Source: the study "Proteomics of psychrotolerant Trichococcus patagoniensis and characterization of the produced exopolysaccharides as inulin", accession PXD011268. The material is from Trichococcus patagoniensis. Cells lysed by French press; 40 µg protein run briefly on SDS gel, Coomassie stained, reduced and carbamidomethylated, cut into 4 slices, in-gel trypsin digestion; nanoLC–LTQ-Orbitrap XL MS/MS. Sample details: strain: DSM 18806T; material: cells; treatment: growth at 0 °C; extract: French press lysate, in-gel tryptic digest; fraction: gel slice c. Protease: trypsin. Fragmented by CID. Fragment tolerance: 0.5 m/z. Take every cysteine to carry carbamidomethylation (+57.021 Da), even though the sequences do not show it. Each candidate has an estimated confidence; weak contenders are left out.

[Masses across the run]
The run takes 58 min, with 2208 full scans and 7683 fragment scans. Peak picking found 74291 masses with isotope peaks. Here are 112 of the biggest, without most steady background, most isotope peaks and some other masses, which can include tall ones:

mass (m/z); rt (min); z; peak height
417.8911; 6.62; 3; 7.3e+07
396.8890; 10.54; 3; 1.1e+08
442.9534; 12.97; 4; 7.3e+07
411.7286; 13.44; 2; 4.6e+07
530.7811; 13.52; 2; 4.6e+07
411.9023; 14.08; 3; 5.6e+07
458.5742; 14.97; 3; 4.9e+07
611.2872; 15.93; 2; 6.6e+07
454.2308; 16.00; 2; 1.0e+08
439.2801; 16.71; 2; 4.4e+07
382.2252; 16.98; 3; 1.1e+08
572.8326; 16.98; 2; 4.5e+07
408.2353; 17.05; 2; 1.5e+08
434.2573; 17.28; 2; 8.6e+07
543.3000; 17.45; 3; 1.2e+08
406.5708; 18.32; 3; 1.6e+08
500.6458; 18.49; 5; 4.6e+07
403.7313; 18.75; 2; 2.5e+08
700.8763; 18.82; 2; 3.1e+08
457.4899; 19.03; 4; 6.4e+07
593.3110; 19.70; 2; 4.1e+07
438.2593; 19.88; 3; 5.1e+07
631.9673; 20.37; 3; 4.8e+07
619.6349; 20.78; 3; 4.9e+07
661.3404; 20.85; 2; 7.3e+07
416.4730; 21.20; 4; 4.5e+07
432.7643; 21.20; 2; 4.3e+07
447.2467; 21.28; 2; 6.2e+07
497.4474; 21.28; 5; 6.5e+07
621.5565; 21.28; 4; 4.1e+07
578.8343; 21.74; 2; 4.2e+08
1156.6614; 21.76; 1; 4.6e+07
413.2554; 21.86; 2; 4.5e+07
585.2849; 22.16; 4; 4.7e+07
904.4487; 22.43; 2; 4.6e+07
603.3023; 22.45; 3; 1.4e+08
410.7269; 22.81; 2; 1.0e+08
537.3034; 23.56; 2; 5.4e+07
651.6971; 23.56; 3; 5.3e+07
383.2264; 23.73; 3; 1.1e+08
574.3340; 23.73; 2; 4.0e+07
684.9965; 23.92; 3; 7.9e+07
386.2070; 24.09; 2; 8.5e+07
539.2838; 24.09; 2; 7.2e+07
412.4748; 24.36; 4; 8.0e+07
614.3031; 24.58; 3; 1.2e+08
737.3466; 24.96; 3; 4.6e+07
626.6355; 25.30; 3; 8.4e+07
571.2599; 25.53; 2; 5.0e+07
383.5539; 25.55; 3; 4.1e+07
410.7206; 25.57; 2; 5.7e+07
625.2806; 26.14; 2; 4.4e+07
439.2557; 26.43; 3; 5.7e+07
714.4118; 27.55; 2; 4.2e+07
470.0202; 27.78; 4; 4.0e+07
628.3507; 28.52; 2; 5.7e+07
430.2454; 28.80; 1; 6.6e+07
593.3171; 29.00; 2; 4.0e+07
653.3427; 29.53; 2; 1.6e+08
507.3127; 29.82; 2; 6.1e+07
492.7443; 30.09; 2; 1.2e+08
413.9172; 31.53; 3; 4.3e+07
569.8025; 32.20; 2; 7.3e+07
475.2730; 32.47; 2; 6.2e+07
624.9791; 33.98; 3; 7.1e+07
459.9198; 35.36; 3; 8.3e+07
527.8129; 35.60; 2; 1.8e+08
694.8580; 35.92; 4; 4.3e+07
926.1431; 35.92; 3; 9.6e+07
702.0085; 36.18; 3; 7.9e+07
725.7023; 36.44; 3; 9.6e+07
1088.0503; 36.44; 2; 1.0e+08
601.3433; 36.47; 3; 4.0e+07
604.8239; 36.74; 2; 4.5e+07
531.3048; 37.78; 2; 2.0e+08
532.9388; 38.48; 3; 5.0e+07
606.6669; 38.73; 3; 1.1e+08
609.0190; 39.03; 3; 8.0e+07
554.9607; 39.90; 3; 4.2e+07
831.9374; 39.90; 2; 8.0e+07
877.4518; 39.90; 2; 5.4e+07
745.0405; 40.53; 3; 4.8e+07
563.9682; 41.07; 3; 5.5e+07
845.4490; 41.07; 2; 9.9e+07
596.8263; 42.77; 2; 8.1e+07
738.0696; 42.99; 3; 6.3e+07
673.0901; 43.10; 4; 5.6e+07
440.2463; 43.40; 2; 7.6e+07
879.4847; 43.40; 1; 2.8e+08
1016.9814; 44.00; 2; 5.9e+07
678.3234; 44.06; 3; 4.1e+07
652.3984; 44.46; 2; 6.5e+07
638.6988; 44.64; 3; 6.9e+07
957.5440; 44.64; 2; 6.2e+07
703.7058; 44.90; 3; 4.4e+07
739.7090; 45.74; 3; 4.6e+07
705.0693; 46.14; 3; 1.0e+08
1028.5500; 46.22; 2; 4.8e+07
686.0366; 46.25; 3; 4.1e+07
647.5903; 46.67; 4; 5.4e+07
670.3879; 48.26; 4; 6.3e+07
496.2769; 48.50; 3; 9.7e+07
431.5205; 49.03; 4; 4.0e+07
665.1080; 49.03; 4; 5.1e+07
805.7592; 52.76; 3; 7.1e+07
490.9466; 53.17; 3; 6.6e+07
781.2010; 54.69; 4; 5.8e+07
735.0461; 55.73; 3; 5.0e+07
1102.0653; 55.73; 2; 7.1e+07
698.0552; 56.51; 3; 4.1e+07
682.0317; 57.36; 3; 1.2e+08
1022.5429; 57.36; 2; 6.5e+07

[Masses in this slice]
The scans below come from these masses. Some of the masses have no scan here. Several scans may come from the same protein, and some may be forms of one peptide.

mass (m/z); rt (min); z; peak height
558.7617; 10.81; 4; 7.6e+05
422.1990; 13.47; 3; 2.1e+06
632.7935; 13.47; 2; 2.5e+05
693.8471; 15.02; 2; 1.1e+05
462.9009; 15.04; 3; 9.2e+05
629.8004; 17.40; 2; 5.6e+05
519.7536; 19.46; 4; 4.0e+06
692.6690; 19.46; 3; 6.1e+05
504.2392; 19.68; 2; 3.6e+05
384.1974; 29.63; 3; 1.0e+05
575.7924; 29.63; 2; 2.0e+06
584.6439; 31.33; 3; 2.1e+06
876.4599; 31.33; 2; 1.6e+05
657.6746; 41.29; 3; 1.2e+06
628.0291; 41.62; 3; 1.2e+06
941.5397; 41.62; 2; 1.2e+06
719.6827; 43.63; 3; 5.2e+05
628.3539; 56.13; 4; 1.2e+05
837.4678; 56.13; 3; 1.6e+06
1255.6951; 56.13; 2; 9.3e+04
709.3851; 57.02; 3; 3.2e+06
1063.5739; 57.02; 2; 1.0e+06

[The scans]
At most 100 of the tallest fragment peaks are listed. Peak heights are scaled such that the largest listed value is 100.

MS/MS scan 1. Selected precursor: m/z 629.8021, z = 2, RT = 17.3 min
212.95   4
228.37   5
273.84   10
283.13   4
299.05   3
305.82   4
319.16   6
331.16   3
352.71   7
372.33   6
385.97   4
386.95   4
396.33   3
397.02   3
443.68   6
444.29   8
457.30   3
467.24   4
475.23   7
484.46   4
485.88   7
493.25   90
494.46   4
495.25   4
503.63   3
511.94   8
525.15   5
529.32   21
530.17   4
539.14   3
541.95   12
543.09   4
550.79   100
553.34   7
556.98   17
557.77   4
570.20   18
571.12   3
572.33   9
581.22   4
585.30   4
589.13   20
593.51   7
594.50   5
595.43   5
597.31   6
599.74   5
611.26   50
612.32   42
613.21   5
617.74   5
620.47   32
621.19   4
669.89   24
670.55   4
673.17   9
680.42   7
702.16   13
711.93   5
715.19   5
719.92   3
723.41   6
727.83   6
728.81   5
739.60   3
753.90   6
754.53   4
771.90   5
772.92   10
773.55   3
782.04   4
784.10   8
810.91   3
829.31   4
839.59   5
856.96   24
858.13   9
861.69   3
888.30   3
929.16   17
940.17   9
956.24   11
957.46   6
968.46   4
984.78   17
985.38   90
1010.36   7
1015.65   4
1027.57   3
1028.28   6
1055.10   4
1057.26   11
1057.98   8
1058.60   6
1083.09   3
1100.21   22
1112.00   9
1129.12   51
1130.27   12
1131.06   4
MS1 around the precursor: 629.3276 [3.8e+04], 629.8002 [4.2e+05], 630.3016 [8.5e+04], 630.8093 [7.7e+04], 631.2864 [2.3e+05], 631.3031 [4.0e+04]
Putative peptide: SADPDALNGVDGK
Est. probability: 99%
Runners-up: none in contention
What each peak is: b3 (273.84); b5 (485.88); y10(2+) (493.25); y11(2+) (550.79); b6 (556.98); y6 (589.13); parent-H2O(2+) (620.47); b7 (669.89); y7 (702.16); b8 (784.10); y9 (888.30); b10 (940.17); y10 (985.38); b11 (1055.10); y11 (1100.21); b12 (1112.00)

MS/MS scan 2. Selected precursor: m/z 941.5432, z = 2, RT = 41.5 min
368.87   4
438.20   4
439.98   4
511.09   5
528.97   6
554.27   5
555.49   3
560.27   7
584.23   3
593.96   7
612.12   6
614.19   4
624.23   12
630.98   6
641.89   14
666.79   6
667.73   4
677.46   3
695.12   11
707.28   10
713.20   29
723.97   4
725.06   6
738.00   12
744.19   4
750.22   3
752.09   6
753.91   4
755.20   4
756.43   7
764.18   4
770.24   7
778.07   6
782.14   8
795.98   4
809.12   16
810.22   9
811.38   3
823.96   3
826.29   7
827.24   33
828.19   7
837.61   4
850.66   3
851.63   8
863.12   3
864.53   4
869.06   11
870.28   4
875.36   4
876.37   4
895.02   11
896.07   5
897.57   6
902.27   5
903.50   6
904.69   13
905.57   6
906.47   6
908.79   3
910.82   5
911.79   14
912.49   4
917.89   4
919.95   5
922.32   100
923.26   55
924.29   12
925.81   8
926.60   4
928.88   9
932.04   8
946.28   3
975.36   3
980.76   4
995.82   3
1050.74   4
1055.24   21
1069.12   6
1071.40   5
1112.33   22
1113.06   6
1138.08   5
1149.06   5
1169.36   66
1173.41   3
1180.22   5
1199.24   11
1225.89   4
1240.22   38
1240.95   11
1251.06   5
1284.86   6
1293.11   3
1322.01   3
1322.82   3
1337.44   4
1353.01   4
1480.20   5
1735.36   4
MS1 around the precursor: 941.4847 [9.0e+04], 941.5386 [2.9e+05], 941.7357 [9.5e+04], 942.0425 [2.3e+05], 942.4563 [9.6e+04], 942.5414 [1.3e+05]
Putative peptide: ASGELALAGGLPTIAGTAIAK
Est. probability: 90%
Runners-up: none in contention
What each peak is: b5-H2O (439.98); b6-H2O (511.09); b6 (528.97); b7-H2O (624.23); y7 (630.98); b7 (641.89); b8-H2O (695.12); b8 (713.20); y8 (744.19); b9-H2O (752.09); b9 (770.24); b10-H2O (809.12); b10-H2O iso1 (810.22); b10 (827.24); b11-H2O (922.32); b11-H2O iso1 (923.26); parent-H2O(2+) (932.04); y11 (1055.24); y12 (1112.33); y13 (1169.36)

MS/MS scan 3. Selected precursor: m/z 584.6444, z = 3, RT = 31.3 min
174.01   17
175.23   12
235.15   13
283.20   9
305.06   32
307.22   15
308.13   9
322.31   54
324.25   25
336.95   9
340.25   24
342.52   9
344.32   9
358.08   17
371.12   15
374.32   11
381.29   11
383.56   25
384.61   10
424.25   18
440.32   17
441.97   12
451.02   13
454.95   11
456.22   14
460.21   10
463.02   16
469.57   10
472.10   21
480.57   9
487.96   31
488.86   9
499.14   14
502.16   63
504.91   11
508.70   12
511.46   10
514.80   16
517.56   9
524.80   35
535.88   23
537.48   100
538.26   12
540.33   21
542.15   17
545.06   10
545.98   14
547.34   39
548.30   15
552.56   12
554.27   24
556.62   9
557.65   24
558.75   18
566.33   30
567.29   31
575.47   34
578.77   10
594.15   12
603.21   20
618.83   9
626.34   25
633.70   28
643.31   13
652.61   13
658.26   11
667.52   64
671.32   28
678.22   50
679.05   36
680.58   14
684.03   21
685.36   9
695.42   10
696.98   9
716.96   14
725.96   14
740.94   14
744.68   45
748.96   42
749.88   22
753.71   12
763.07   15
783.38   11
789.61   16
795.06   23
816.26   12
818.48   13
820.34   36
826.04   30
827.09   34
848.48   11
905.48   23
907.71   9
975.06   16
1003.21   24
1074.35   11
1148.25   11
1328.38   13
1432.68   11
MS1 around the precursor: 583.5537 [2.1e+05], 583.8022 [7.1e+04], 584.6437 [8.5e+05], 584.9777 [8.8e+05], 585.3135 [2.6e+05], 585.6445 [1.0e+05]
Putative peptide: LTHLPTGIAVAMQDER
Est. probability: 95%
Runners-up: none in contention
What each peak is: y8(2+) (460.21); b10(2+) (502.16); b11(2+) (537.48); y10(2+) (545.06); y4 or y15(3+) (547.34); parent-H2O(3+) (578.77); b12(2+) (603.21); b13(2+) (667.52); y5 (678.22); y6 (748.96); y6 iso1 (749.88); b15(2+) (789.61); y15(2+) (820.34); b11 (1074.35)

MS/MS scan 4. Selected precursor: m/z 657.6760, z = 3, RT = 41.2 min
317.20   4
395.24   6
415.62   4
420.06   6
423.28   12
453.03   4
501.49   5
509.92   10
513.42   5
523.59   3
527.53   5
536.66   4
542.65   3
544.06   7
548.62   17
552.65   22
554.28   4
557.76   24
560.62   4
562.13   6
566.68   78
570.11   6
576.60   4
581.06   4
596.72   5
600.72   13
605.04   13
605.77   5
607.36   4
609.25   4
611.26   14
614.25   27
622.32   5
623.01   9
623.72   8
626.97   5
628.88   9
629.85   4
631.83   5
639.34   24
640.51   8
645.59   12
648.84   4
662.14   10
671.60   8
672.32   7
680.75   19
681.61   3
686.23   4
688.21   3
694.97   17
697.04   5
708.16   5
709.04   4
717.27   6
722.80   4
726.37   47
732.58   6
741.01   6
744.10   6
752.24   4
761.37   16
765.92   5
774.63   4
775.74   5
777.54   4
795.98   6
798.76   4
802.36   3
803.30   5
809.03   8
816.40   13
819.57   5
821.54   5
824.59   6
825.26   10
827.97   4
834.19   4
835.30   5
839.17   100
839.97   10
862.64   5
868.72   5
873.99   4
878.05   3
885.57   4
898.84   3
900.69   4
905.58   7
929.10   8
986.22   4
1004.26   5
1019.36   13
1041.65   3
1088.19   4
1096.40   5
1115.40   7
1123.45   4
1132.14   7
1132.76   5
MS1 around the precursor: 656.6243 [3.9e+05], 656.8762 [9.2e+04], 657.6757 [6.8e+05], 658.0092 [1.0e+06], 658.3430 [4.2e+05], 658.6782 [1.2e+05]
Putative peptide: STKPLSYAGNIIDGMTFR
Est. probability: 99%
Runners-up: none in contention
What each peak is: b3 (317.20); y3 (423.28); y4 (554.28); b11-H2O(2+) (557.76); b11(2+) (566.68); y5 (611.26); b6 (614.25); y17(3+) (628.88); b13(2+) (680.75); y6 (726.37); b16-H2O(2+) (816.40); b16(2+) (825.26); y7 (839.17); b10 (1019.36); y10 (1123.45)

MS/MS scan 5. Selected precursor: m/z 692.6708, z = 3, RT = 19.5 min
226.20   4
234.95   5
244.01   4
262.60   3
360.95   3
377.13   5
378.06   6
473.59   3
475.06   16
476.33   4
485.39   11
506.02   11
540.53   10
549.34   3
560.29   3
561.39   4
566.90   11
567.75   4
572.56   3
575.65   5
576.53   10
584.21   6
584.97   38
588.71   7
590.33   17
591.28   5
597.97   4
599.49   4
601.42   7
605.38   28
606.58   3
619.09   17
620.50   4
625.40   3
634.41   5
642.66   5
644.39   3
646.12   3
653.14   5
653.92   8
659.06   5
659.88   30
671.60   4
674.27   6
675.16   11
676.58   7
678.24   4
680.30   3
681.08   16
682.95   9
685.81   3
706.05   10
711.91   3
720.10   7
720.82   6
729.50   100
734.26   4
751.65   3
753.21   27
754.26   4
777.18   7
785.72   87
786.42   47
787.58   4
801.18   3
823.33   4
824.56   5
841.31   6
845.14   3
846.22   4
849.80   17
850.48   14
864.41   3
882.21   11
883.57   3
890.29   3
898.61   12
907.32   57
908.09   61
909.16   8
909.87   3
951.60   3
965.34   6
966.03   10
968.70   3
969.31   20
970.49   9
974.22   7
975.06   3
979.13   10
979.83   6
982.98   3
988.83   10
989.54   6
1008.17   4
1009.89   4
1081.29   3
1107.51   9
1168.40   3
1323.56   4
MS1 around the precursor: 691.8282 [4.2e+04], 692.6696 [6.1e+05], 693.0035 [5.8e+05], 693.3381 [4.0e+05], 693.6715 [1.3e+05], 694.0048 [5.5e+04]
Putative peptide: VYDKISSDAQSEYDATRK
Est. probability: 99%
Runners-up: none in contention
What each peak is: a2 (234.95); b3 (378.06); y4 (475.06); b4 (506.02); y9-NH3(2+) or y9-H2O(2+) (540.53); y15(3+) (566.90); y10(2+) (584.97); y16(3+) (605.38); b5 (619.09); b6 (706.05); y13(2+) (729.50); y6 (753.21); y6 iso1 (754.26); y14(2+) (785.72); b14(2+) (801.18); y15(2+) (849.80); y7 (882.21); y16(2+) (907.32); b8 (908.09); b8 iso1 (909.16); b17(2+) (965.34); y8 (969.31); y8 iso1 (970.49); b9 (979.13); y17(2+) (988.83); y10 (1168.40)

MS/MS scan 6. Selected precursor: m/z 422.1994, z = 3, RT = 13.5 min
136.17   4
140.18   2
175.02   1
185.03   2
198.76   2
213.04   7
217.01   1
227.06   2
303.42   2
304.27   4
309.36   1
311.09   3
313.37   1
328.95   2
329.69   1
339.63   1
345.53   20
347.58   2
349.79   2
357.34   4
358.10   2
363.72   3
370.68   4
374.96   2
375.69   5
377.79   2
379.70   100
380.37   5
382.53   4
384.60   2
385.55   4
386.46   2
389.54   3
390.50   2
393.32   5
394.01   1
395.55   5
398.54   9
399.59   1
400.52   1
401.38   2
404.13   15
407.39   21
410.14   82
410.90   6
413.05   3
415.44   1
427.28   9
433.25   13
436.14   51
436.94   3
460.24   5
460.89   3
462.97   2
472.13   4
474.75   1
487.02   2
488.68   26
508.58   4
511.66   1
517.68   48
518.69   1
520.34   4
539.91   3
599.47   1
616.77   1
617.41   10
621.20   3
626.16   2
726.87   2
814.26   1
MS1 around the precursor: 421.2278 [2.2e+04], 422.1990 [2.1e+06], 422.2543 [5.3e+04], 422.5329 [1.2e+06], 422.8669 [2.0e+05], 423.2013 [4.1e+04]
Putative peptide: ETYLHTSEER
Est. probability: 99%
Runners-up: none in contention
What each peak is: Y immonium (136.17); y2 (304.27); y8(3+) (345.53); y6(2+) (379.70); y7-H2O(2+) (427.28); y3 (433.25); y7(2+) (436.14); y8(2+) (517.68); y4 (520.34)

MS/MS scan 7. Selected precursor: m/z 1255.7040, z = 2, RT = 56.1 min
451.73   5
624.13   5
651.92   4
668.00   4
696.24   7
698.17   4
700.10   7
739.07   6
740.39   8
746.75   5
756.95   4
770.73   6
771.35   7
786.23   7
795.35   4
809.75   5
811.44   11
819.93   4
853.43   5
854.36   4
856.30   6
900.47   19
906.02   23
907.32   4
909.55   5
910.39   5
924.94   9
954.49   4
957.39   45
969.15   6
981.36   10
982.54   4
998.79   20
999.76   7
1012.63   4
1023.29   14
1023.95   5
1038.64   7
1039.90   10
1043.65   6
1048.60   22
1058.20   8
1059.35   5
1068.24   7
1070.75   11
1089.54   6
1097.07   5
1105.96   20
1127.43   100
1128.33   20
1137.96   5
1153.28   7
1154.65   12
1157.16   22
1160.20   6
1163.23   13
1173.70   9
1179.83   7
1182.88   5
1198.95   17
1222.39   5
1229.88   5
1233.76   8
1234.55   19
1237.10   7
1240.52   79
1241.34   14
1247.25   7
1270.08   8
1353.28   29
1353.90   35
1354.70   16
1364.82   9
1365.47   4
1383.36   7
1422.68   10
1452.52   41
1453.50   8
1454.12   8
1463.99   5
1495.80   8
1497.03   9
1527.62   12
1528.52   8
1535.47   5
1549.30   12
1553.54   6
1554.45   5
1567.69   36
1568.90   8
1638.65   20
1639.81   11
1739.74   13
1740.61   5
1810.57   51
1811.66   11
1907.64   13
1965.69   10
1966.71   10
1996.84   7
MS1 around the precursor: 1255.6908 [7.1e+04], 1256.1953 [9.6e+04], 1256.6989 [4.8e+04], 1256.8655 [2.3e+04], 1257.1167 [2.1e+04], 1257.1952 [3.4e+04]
Putative peptide: LADDVADATADVIIGLGGGKIIDVAK
Est. probability: 99%
Runners-up: none in contention
What each peak is: b7 (700.10); y7 (786.23); y17(2+) (819.93); y9 (900.47); y19(2+) (906.02); y10 (957.39); y21(2+) (998.79); y22(2+) (1048.60); b11 (1058.20); b11 iso1 (1059.35); y23(2+) (1105.96); y12 (1127.43); y12 iso1 (1128.33); b12 (1157.16); y25(2+) (1198.95); y13-H2O (1222.39); y13 (1240.52); y13 iso1 (1241.34); y14 (1353.90); y14 iso1 (1354.70); b14-H2O (1365.47); b14 (1383.36); y15 (1452.52); y15 iso1 (1453.50); b16-H2O (1535.47); b16 (1553.54); b16 iso1 (1554.45); y16 (1567.69); y17 (1638.65); y17 iso1 (1639.81); y18 (1739.74); y18 iso1 (1740.61); y19 (1810.57); y19 iso1 (1811.66); b21 (1965.69); b21 iso1 (1966.71); y21 (1996.84)

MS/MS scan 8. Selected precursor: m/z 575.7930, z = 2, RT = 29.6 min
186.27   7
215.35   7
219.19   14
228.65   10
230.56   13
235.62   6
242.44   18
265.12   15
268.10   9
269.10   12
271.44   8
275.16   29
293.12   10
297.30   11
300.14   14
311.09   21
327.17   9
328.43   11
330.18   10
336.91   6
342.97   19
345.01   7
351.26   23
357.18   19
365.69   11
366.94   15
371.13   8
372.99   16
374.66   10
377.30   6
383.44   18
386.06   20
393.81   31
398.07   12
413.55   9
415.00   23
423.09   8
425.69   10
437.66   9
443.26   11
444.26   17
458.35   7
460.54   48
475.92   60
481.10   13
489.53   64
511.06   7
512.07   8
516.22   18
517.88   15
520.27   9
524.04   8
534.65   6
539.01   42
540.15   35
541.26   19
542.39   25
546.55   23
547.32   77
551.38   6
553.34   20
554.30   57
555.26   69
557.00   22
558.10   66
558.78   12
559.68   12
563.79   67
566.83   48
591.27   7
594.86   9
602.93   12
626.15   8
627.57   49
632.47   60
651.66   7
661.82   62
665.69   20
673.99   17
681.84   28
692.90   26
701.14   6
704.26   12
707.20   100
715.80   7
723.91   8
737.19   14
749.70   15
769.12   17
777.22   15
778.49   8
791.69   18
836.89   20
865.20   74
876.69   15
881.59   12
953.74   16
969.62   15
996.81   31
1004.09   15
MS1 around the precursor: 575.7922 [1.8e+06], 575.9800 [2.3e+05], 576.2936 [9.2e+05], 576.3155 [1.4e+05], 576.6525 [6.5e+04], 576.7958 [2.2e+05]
Putative peptide: DGLSAFADVQK
Est. probability: 99%
Runners-up: none in contention
What each peak is: b3-H2O (268.10); y2 (275.16); a4 (345.01); b4 (372.99); b5 (444.26); y9(2+) (489.53); parent-H2O(2+) (566.83); b6 (591.27); y6 (707.20); b8 (777.22); y8 (865.20)

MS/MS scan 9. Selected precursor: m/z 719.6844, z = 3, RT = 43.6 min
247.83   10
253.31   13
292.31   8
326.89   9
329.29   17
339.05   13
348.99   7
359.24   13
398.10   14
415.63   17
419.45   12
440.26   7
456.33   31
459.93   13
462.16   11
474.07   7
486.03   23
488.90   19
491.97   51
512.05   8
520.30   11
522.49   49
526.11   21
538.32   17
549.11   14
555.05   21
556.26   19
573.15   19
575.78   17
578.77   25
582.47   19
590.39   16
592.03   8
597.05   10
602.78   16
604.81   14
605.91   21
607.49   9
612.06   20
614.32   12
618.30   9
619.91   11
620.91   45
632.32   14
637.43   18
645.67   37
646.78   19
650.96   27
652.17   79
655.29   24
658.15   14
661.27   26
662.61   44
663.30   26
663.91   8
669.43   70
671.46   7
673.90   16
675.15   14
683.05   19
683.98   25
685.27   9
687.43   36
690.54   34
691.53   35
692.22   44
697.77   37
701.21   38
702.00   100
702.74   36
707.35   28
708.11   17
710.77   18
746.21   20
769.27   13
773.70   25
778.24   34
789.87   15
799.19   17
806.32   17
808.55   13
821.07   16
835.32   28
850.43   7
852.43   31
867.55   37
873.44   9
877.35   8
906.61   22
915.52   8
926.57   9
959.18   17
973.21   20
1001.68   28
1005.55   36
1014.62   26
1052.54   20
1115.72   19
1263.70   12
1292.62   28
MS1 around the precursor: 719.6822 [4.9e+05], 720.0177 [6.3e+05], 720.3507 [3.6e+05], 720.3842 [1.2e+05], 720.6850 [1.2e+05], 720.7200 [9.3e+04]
Putative peptide: ACEETLFRDGLSAFADVQK
Est. probability: 90%
Runners-up: none in contention
What each peak is: b5-H2O (573.15); y11(2+) (575.78); b10(2+) (590.39); b12(2+) (690.54); y6 (707.35); y7 (778.24); b11 (1292.62)

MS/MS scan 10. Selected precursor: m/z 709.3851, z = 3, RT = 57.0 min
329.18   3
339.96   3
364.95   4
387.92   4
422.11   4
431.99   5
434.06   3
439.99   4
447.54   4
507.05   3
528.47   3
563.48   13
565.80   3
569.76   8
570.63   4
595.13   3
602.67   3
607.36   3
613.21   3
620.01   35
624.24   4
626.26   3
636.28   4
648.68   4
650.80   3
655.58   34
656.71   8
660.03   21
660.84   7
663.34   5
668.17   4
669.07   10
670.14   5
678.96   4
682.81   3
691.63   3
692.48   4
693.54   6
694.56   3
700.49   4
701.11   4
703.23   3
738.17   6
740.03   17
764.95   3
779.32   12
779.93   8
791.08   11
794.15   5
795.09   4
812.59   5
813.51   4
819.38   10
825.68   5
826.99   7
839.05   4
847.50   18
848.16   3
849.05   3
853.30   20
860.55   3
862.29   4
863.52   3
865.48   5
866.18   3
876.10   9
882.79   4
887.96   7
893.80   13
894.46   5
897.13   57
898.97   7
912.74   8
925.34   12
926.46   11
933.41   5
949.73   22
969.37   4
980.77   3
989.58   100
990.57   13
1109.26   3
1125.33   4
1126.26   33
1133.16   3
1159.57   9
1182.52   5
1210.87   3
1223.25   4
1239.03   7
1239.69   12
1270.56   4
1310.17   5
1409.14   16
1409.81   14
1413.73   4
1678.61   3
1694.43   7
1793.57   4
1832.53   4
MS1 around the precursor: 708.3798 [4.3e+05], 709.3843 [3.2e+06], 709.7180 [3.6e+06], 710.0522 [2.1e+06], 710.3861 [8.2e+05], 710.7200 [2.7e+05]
Putative peptide: NITAEQVADAILAVDGLVGKE
Est. probability: 98%
Runners-up: none in contention
What each peak is: b3 (329.18); b12(2+) (620.01); b13(2+) (655.58); b17(2+) (848.16); b18(2+) (897.13); y19(2+) (949.73); b20(2+) (989.58); b11 (1126.26); b12 (1239.69); b14 (1409.81)

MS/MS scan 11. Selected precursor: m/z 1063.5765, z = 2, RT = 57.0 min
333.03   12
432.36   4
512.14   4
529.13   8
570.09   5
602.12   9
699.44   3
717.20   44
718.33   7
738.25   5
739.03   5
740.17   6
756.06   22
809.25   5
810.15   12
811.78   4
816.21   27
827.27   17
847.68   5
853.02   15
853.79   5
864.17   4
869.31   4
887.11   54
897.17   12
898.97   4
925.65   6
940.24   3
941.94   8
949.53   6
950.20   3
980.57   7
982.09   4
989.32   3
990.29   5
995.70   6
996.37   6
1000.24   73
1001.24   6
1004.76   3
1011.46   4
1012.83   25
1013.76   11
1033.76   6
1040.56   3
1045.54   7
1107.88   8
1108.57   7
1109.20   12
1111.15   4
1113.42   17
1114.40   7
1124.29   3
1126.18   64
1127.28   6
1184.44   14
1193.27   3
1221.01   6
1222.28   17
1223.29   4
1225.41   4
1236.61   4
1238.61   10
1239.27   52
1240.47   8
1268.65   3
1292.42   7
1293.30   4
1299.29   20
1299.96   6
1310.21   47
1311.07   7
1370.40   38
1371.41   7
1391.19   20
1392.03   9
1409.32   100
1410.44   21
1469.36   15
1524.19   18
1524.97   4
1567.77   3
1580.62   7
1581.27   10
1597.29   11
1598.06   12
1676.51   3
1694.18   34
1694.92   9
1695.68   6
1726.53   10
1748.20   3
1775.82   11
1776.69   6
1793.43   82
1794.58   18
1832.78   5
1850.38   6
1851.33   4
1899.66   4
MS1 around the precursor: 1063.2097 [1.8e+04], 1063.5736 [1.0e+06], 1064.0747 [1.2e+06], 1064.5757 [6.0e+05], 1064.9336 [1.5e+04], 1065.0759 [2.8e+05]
The same neutral mass as scan 10, in a different charge state and at about the same time. The peaks in common include that scan's b11, b12 and b14.
Putative peptide: NITAEQVADAILAVDGLVGKE
Est. probability: 99%
Runners-up: none in contention
What each peak is: y3 (333.03); b5 (529.13); y6 (602.12); y7 (717.20); y7 iso1 (718.33); b7-H2O (738.25); b7-NH3 (739.03); b7 (756.06); b8-H2O (809.25); b8-NH3 (810.15); y8 (816.21); b8 (827.27); y9 (887.11); y10-H2O (982.09); y10 (1000.24); y10 iso1 (1001.24); b11-NH3 (1109.20); y11 (1113.42); y11 iso1 (1114.40); b11 (1126.18); b11 iso1 (1127.28); y12 (1184.44); b12-NH3 (1222.28); b12-NH3 iso1 (1223.29); b12 (1239.27); b13-H2O (1292.42); y13 (1299.29); b13 (1310.21); b13 iso1 (1311.07); y14 (1370.40); y14 iso1 (1371.41); b14 (1409.32); b14 iso1 (1410.44); y15 (1469.36); y16-NH3 (1580.62); b17-H2O (1676.51); y17 (1726.53); b18-H2O (1775.82); b19-H2O (1832.78)

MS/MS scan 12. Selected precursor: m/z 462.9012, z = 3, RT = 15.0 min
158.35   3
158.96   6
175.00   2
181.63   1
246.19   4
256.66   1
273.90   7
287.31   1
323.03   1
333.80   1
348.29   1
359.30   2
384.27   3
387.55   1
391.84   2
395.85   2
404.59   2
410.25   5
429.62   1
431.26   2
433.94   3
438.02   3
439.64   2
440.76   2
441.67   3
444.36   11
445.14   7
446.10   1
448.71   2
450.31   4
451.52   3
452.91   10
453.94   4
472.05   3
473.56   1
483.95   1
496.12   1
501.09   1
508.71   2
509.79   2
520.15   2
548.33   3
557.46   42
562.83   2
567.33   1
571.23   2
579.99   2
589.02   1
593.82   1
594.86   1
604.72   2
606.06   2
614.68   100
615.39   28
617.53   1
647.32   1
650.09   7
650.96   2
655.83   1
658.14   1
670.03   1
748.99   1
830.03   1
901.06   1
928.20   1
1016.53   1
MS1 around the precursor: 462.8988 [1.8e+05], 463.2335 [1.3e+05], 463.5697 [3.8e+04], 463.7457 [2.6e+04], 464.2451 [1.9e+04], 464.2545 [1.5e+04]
Putative peptide: SADPDALNGVDGKK
Est. probability: 95%
Runners-up: none in contention
What each peak is: b2 (158.96); y12(3+) (410.25); y13(3+) (433.94); y10(2+) (508.71); y11(2+) (557.46); y12(2+) (614.68); y13(2+) (650.09)

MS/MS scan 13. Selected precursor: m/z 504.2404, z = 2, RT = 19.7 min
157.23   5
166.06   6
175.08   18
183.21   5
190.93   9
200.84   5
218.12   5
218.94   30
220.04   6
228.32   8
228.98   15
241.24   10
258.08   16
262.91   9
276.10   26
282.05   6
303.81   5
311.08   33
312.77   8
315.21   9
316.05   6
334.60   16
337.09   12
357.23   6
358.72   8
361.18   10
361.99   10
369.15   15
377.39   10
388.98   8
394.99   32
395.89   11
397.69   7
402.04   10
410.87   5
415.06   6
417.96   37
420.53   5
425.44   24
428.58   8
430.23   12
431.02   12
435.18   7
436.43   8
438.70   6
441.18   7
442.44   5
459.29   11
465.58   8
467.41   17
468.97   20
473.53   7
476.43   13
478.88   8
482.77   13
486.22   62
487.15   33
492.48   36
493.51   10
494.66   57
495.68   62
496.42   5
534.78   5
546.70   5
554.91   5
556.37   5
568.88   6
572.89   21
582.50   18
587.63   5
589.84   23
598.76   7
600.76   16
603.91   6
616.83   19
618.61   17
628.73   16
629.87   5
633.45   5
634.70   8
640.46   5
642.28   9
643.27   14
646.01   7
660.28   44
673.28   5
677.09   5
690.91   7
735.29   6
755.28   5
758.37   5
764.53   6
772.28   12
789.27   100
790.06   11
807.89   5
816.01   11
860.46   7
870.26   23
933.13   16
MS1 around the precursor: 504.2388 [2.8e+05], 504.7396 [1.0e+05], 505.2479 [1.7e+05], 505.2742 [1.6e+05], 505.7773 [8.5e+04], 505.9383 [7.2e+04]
Putative peptide: FAENQGWR
Est. probability: 99%
Runners-up: none in contention
What each peak is: y1 (175.08); a2 (190.93); b2 (218.94); y2 (361.18); y6(2+) (394.99); y3 (417.96); y5 (660.28); y6 (789.27)

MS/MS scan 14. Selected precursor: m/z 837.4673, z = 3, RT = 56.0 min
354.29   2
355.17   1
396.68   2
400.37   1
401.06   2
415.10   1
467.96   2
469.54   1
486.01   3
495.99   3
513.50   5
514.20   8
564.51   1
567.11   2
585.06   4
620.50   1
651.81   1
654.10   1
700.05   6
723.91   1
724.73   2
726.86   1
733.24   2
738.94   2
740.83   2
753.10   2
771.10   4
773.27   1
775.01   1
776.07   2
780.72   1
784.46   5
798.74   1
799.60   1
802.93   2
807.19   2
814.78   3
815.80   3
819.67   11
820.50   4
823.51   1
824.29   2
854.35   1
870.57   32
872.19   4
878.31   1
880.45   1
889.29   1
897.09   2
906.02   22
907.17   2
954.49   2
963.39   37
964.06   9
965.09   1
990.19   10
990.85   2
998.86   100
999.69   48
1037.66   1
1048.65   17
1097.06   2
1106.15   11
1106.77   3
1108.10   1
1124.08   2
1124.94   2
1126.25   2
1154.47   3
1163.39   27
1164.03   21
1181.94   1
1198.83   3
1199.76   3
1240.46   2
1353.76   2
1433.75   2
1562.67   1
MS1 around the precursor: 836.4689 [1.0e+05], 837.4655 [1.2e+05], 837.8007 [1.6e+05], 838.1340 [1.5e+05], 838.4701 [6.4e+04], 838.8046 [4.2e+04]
Same neutral mass as scan 7, at another charge and at about the same time. Recurring here: that scan's b7, y13, y17(2+), y19(2+), y21(2+), y22(2+), y23(2+) and y25(2+).
Putative peptide: LADDVADATADVIIGLGGGKIIDVAK
Est. probability: 99%
Runners-up: none in contention
What each peak is: a5 (486.01); b5-H2O (495.99); b5 (514.20); b6 (585.06); b7 (700.05); b8 (771.10); y16(2+) (784.46); y17(2+) (819.67); y18(2+) (870.57); b9 (872.19); y19(2+) (906.02); y20(2+) (963.39); y21-H2O(2+) or y21-NH3(2+) (990.19); y21(2+) (998.86); y22(2+) (1048.65); y23(2+) (1106.15); y24-H2O(2+) (1154.47); y24(2+) (1163.39); y25(2+) (1198.83); y13 (1240.46)

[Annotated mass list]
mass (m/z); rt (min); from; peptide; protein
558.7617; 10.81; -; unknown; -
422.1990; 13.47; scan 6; ETYLHTSEER; PepS aminopeptidase (A0A2T5IK37)
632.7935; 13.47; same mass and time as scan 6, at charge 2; ETYLHTSEER; PepS aminopeptidase (A0A2T5IK37)
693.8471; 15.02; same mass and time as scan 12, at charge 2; SADPDALNGVDGKK; PepS aminopeptidase (A0A2T5IK37)
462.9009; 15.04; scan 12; SADPDALNGVDGKK; PepS aminopeptidase (A0A2T5IK37)
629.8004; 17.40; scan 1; SADPDALNGVDGK; PepS aminopeptidase (A0A2T5IK37)
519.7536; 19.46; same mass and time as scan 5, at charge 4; VYDKISSDAQSEYDATRK; prfA
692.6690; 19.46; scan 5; VYDKISSDAQSEYDATRK; prfA
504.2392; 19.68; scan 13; FAENQGWR; prfA
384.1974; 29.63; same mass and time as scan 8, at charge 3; DGLSAFADVQK; Glycerol dehydrogenase (A0A2T5INH3)
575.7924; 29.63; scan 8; DGLSAFADVQK; Glycerol dehydrogenase (A0A2T5INH3)
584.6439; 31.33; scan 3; LTHLPTGIAVAMQDER; prfA
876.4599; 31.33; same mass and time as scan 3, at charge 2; LTHLPTGIAVAMQDER; prfA
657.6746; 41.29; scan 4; STKPLSYAGNIIDGMTFR; PepS aminopeptidase (A0A2T5IK37)
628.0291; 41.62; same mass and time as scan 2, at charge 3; ASGELALAGGLPTIAGTAIAK; Glycerol dehydrogenase (A0A2T5INH3)
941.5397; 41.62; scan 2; ASGELALAGGLPTIAGTAIAK; Glycerol dehydrogenase (A0A2T5INH3)
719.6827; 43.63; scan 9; ACEETLFRDGLSAFADVQK; Glycerol dehydrogenase (A0A2T5INH3)
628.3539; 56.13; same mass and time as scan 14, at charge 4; LADDVADATADVIIGLGGGKIIDVAK; Glycerol dehydrogenase (A0A2T5INH3)
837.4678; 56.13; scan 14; LADDVADATADVIIGLGGGKIIDVAK; Glycerol dehydrogenase (A0A2T5INH3)
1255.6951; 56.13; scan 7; LADDVADATADVIIGLGGGKIIDVAK; Glycerol dehydrogenase (A0A2T5INH3)
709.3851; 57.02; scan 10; NITAEQVADAILAVDGLVGKE; Glycerol dehydrogenase (A0A2T5INH3)
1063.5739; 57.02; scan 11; NITAEQVADAILAVDGLVGKE; Glycerol dehydrogenase (A0A2T5INH3)

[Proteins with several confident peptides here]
- Scans 1, 4, 6 and 12: 4 peptides of PepS aminopeptidase (C8U37_11095, A0A2T5IK37). These scans cover residues 69-78, 105-118 and 270-287 of its 414 residues.
- Scans 2, 7, 8, 9, 10, 11 and 14: 5 peptides of Glycerol dehydrogenase (C8U37_10421, A0A2T5INH3). These scans cover residues 75-100, 183-222 and 342-362 of its 362 residues.
- Scans 3, 5 and 13: 3 peptides of Peptide chain release factor 1 (prfA, A0A2T5IN49). These scans cover residues 137-144, 244-259 and 276-293 of its 359 residues.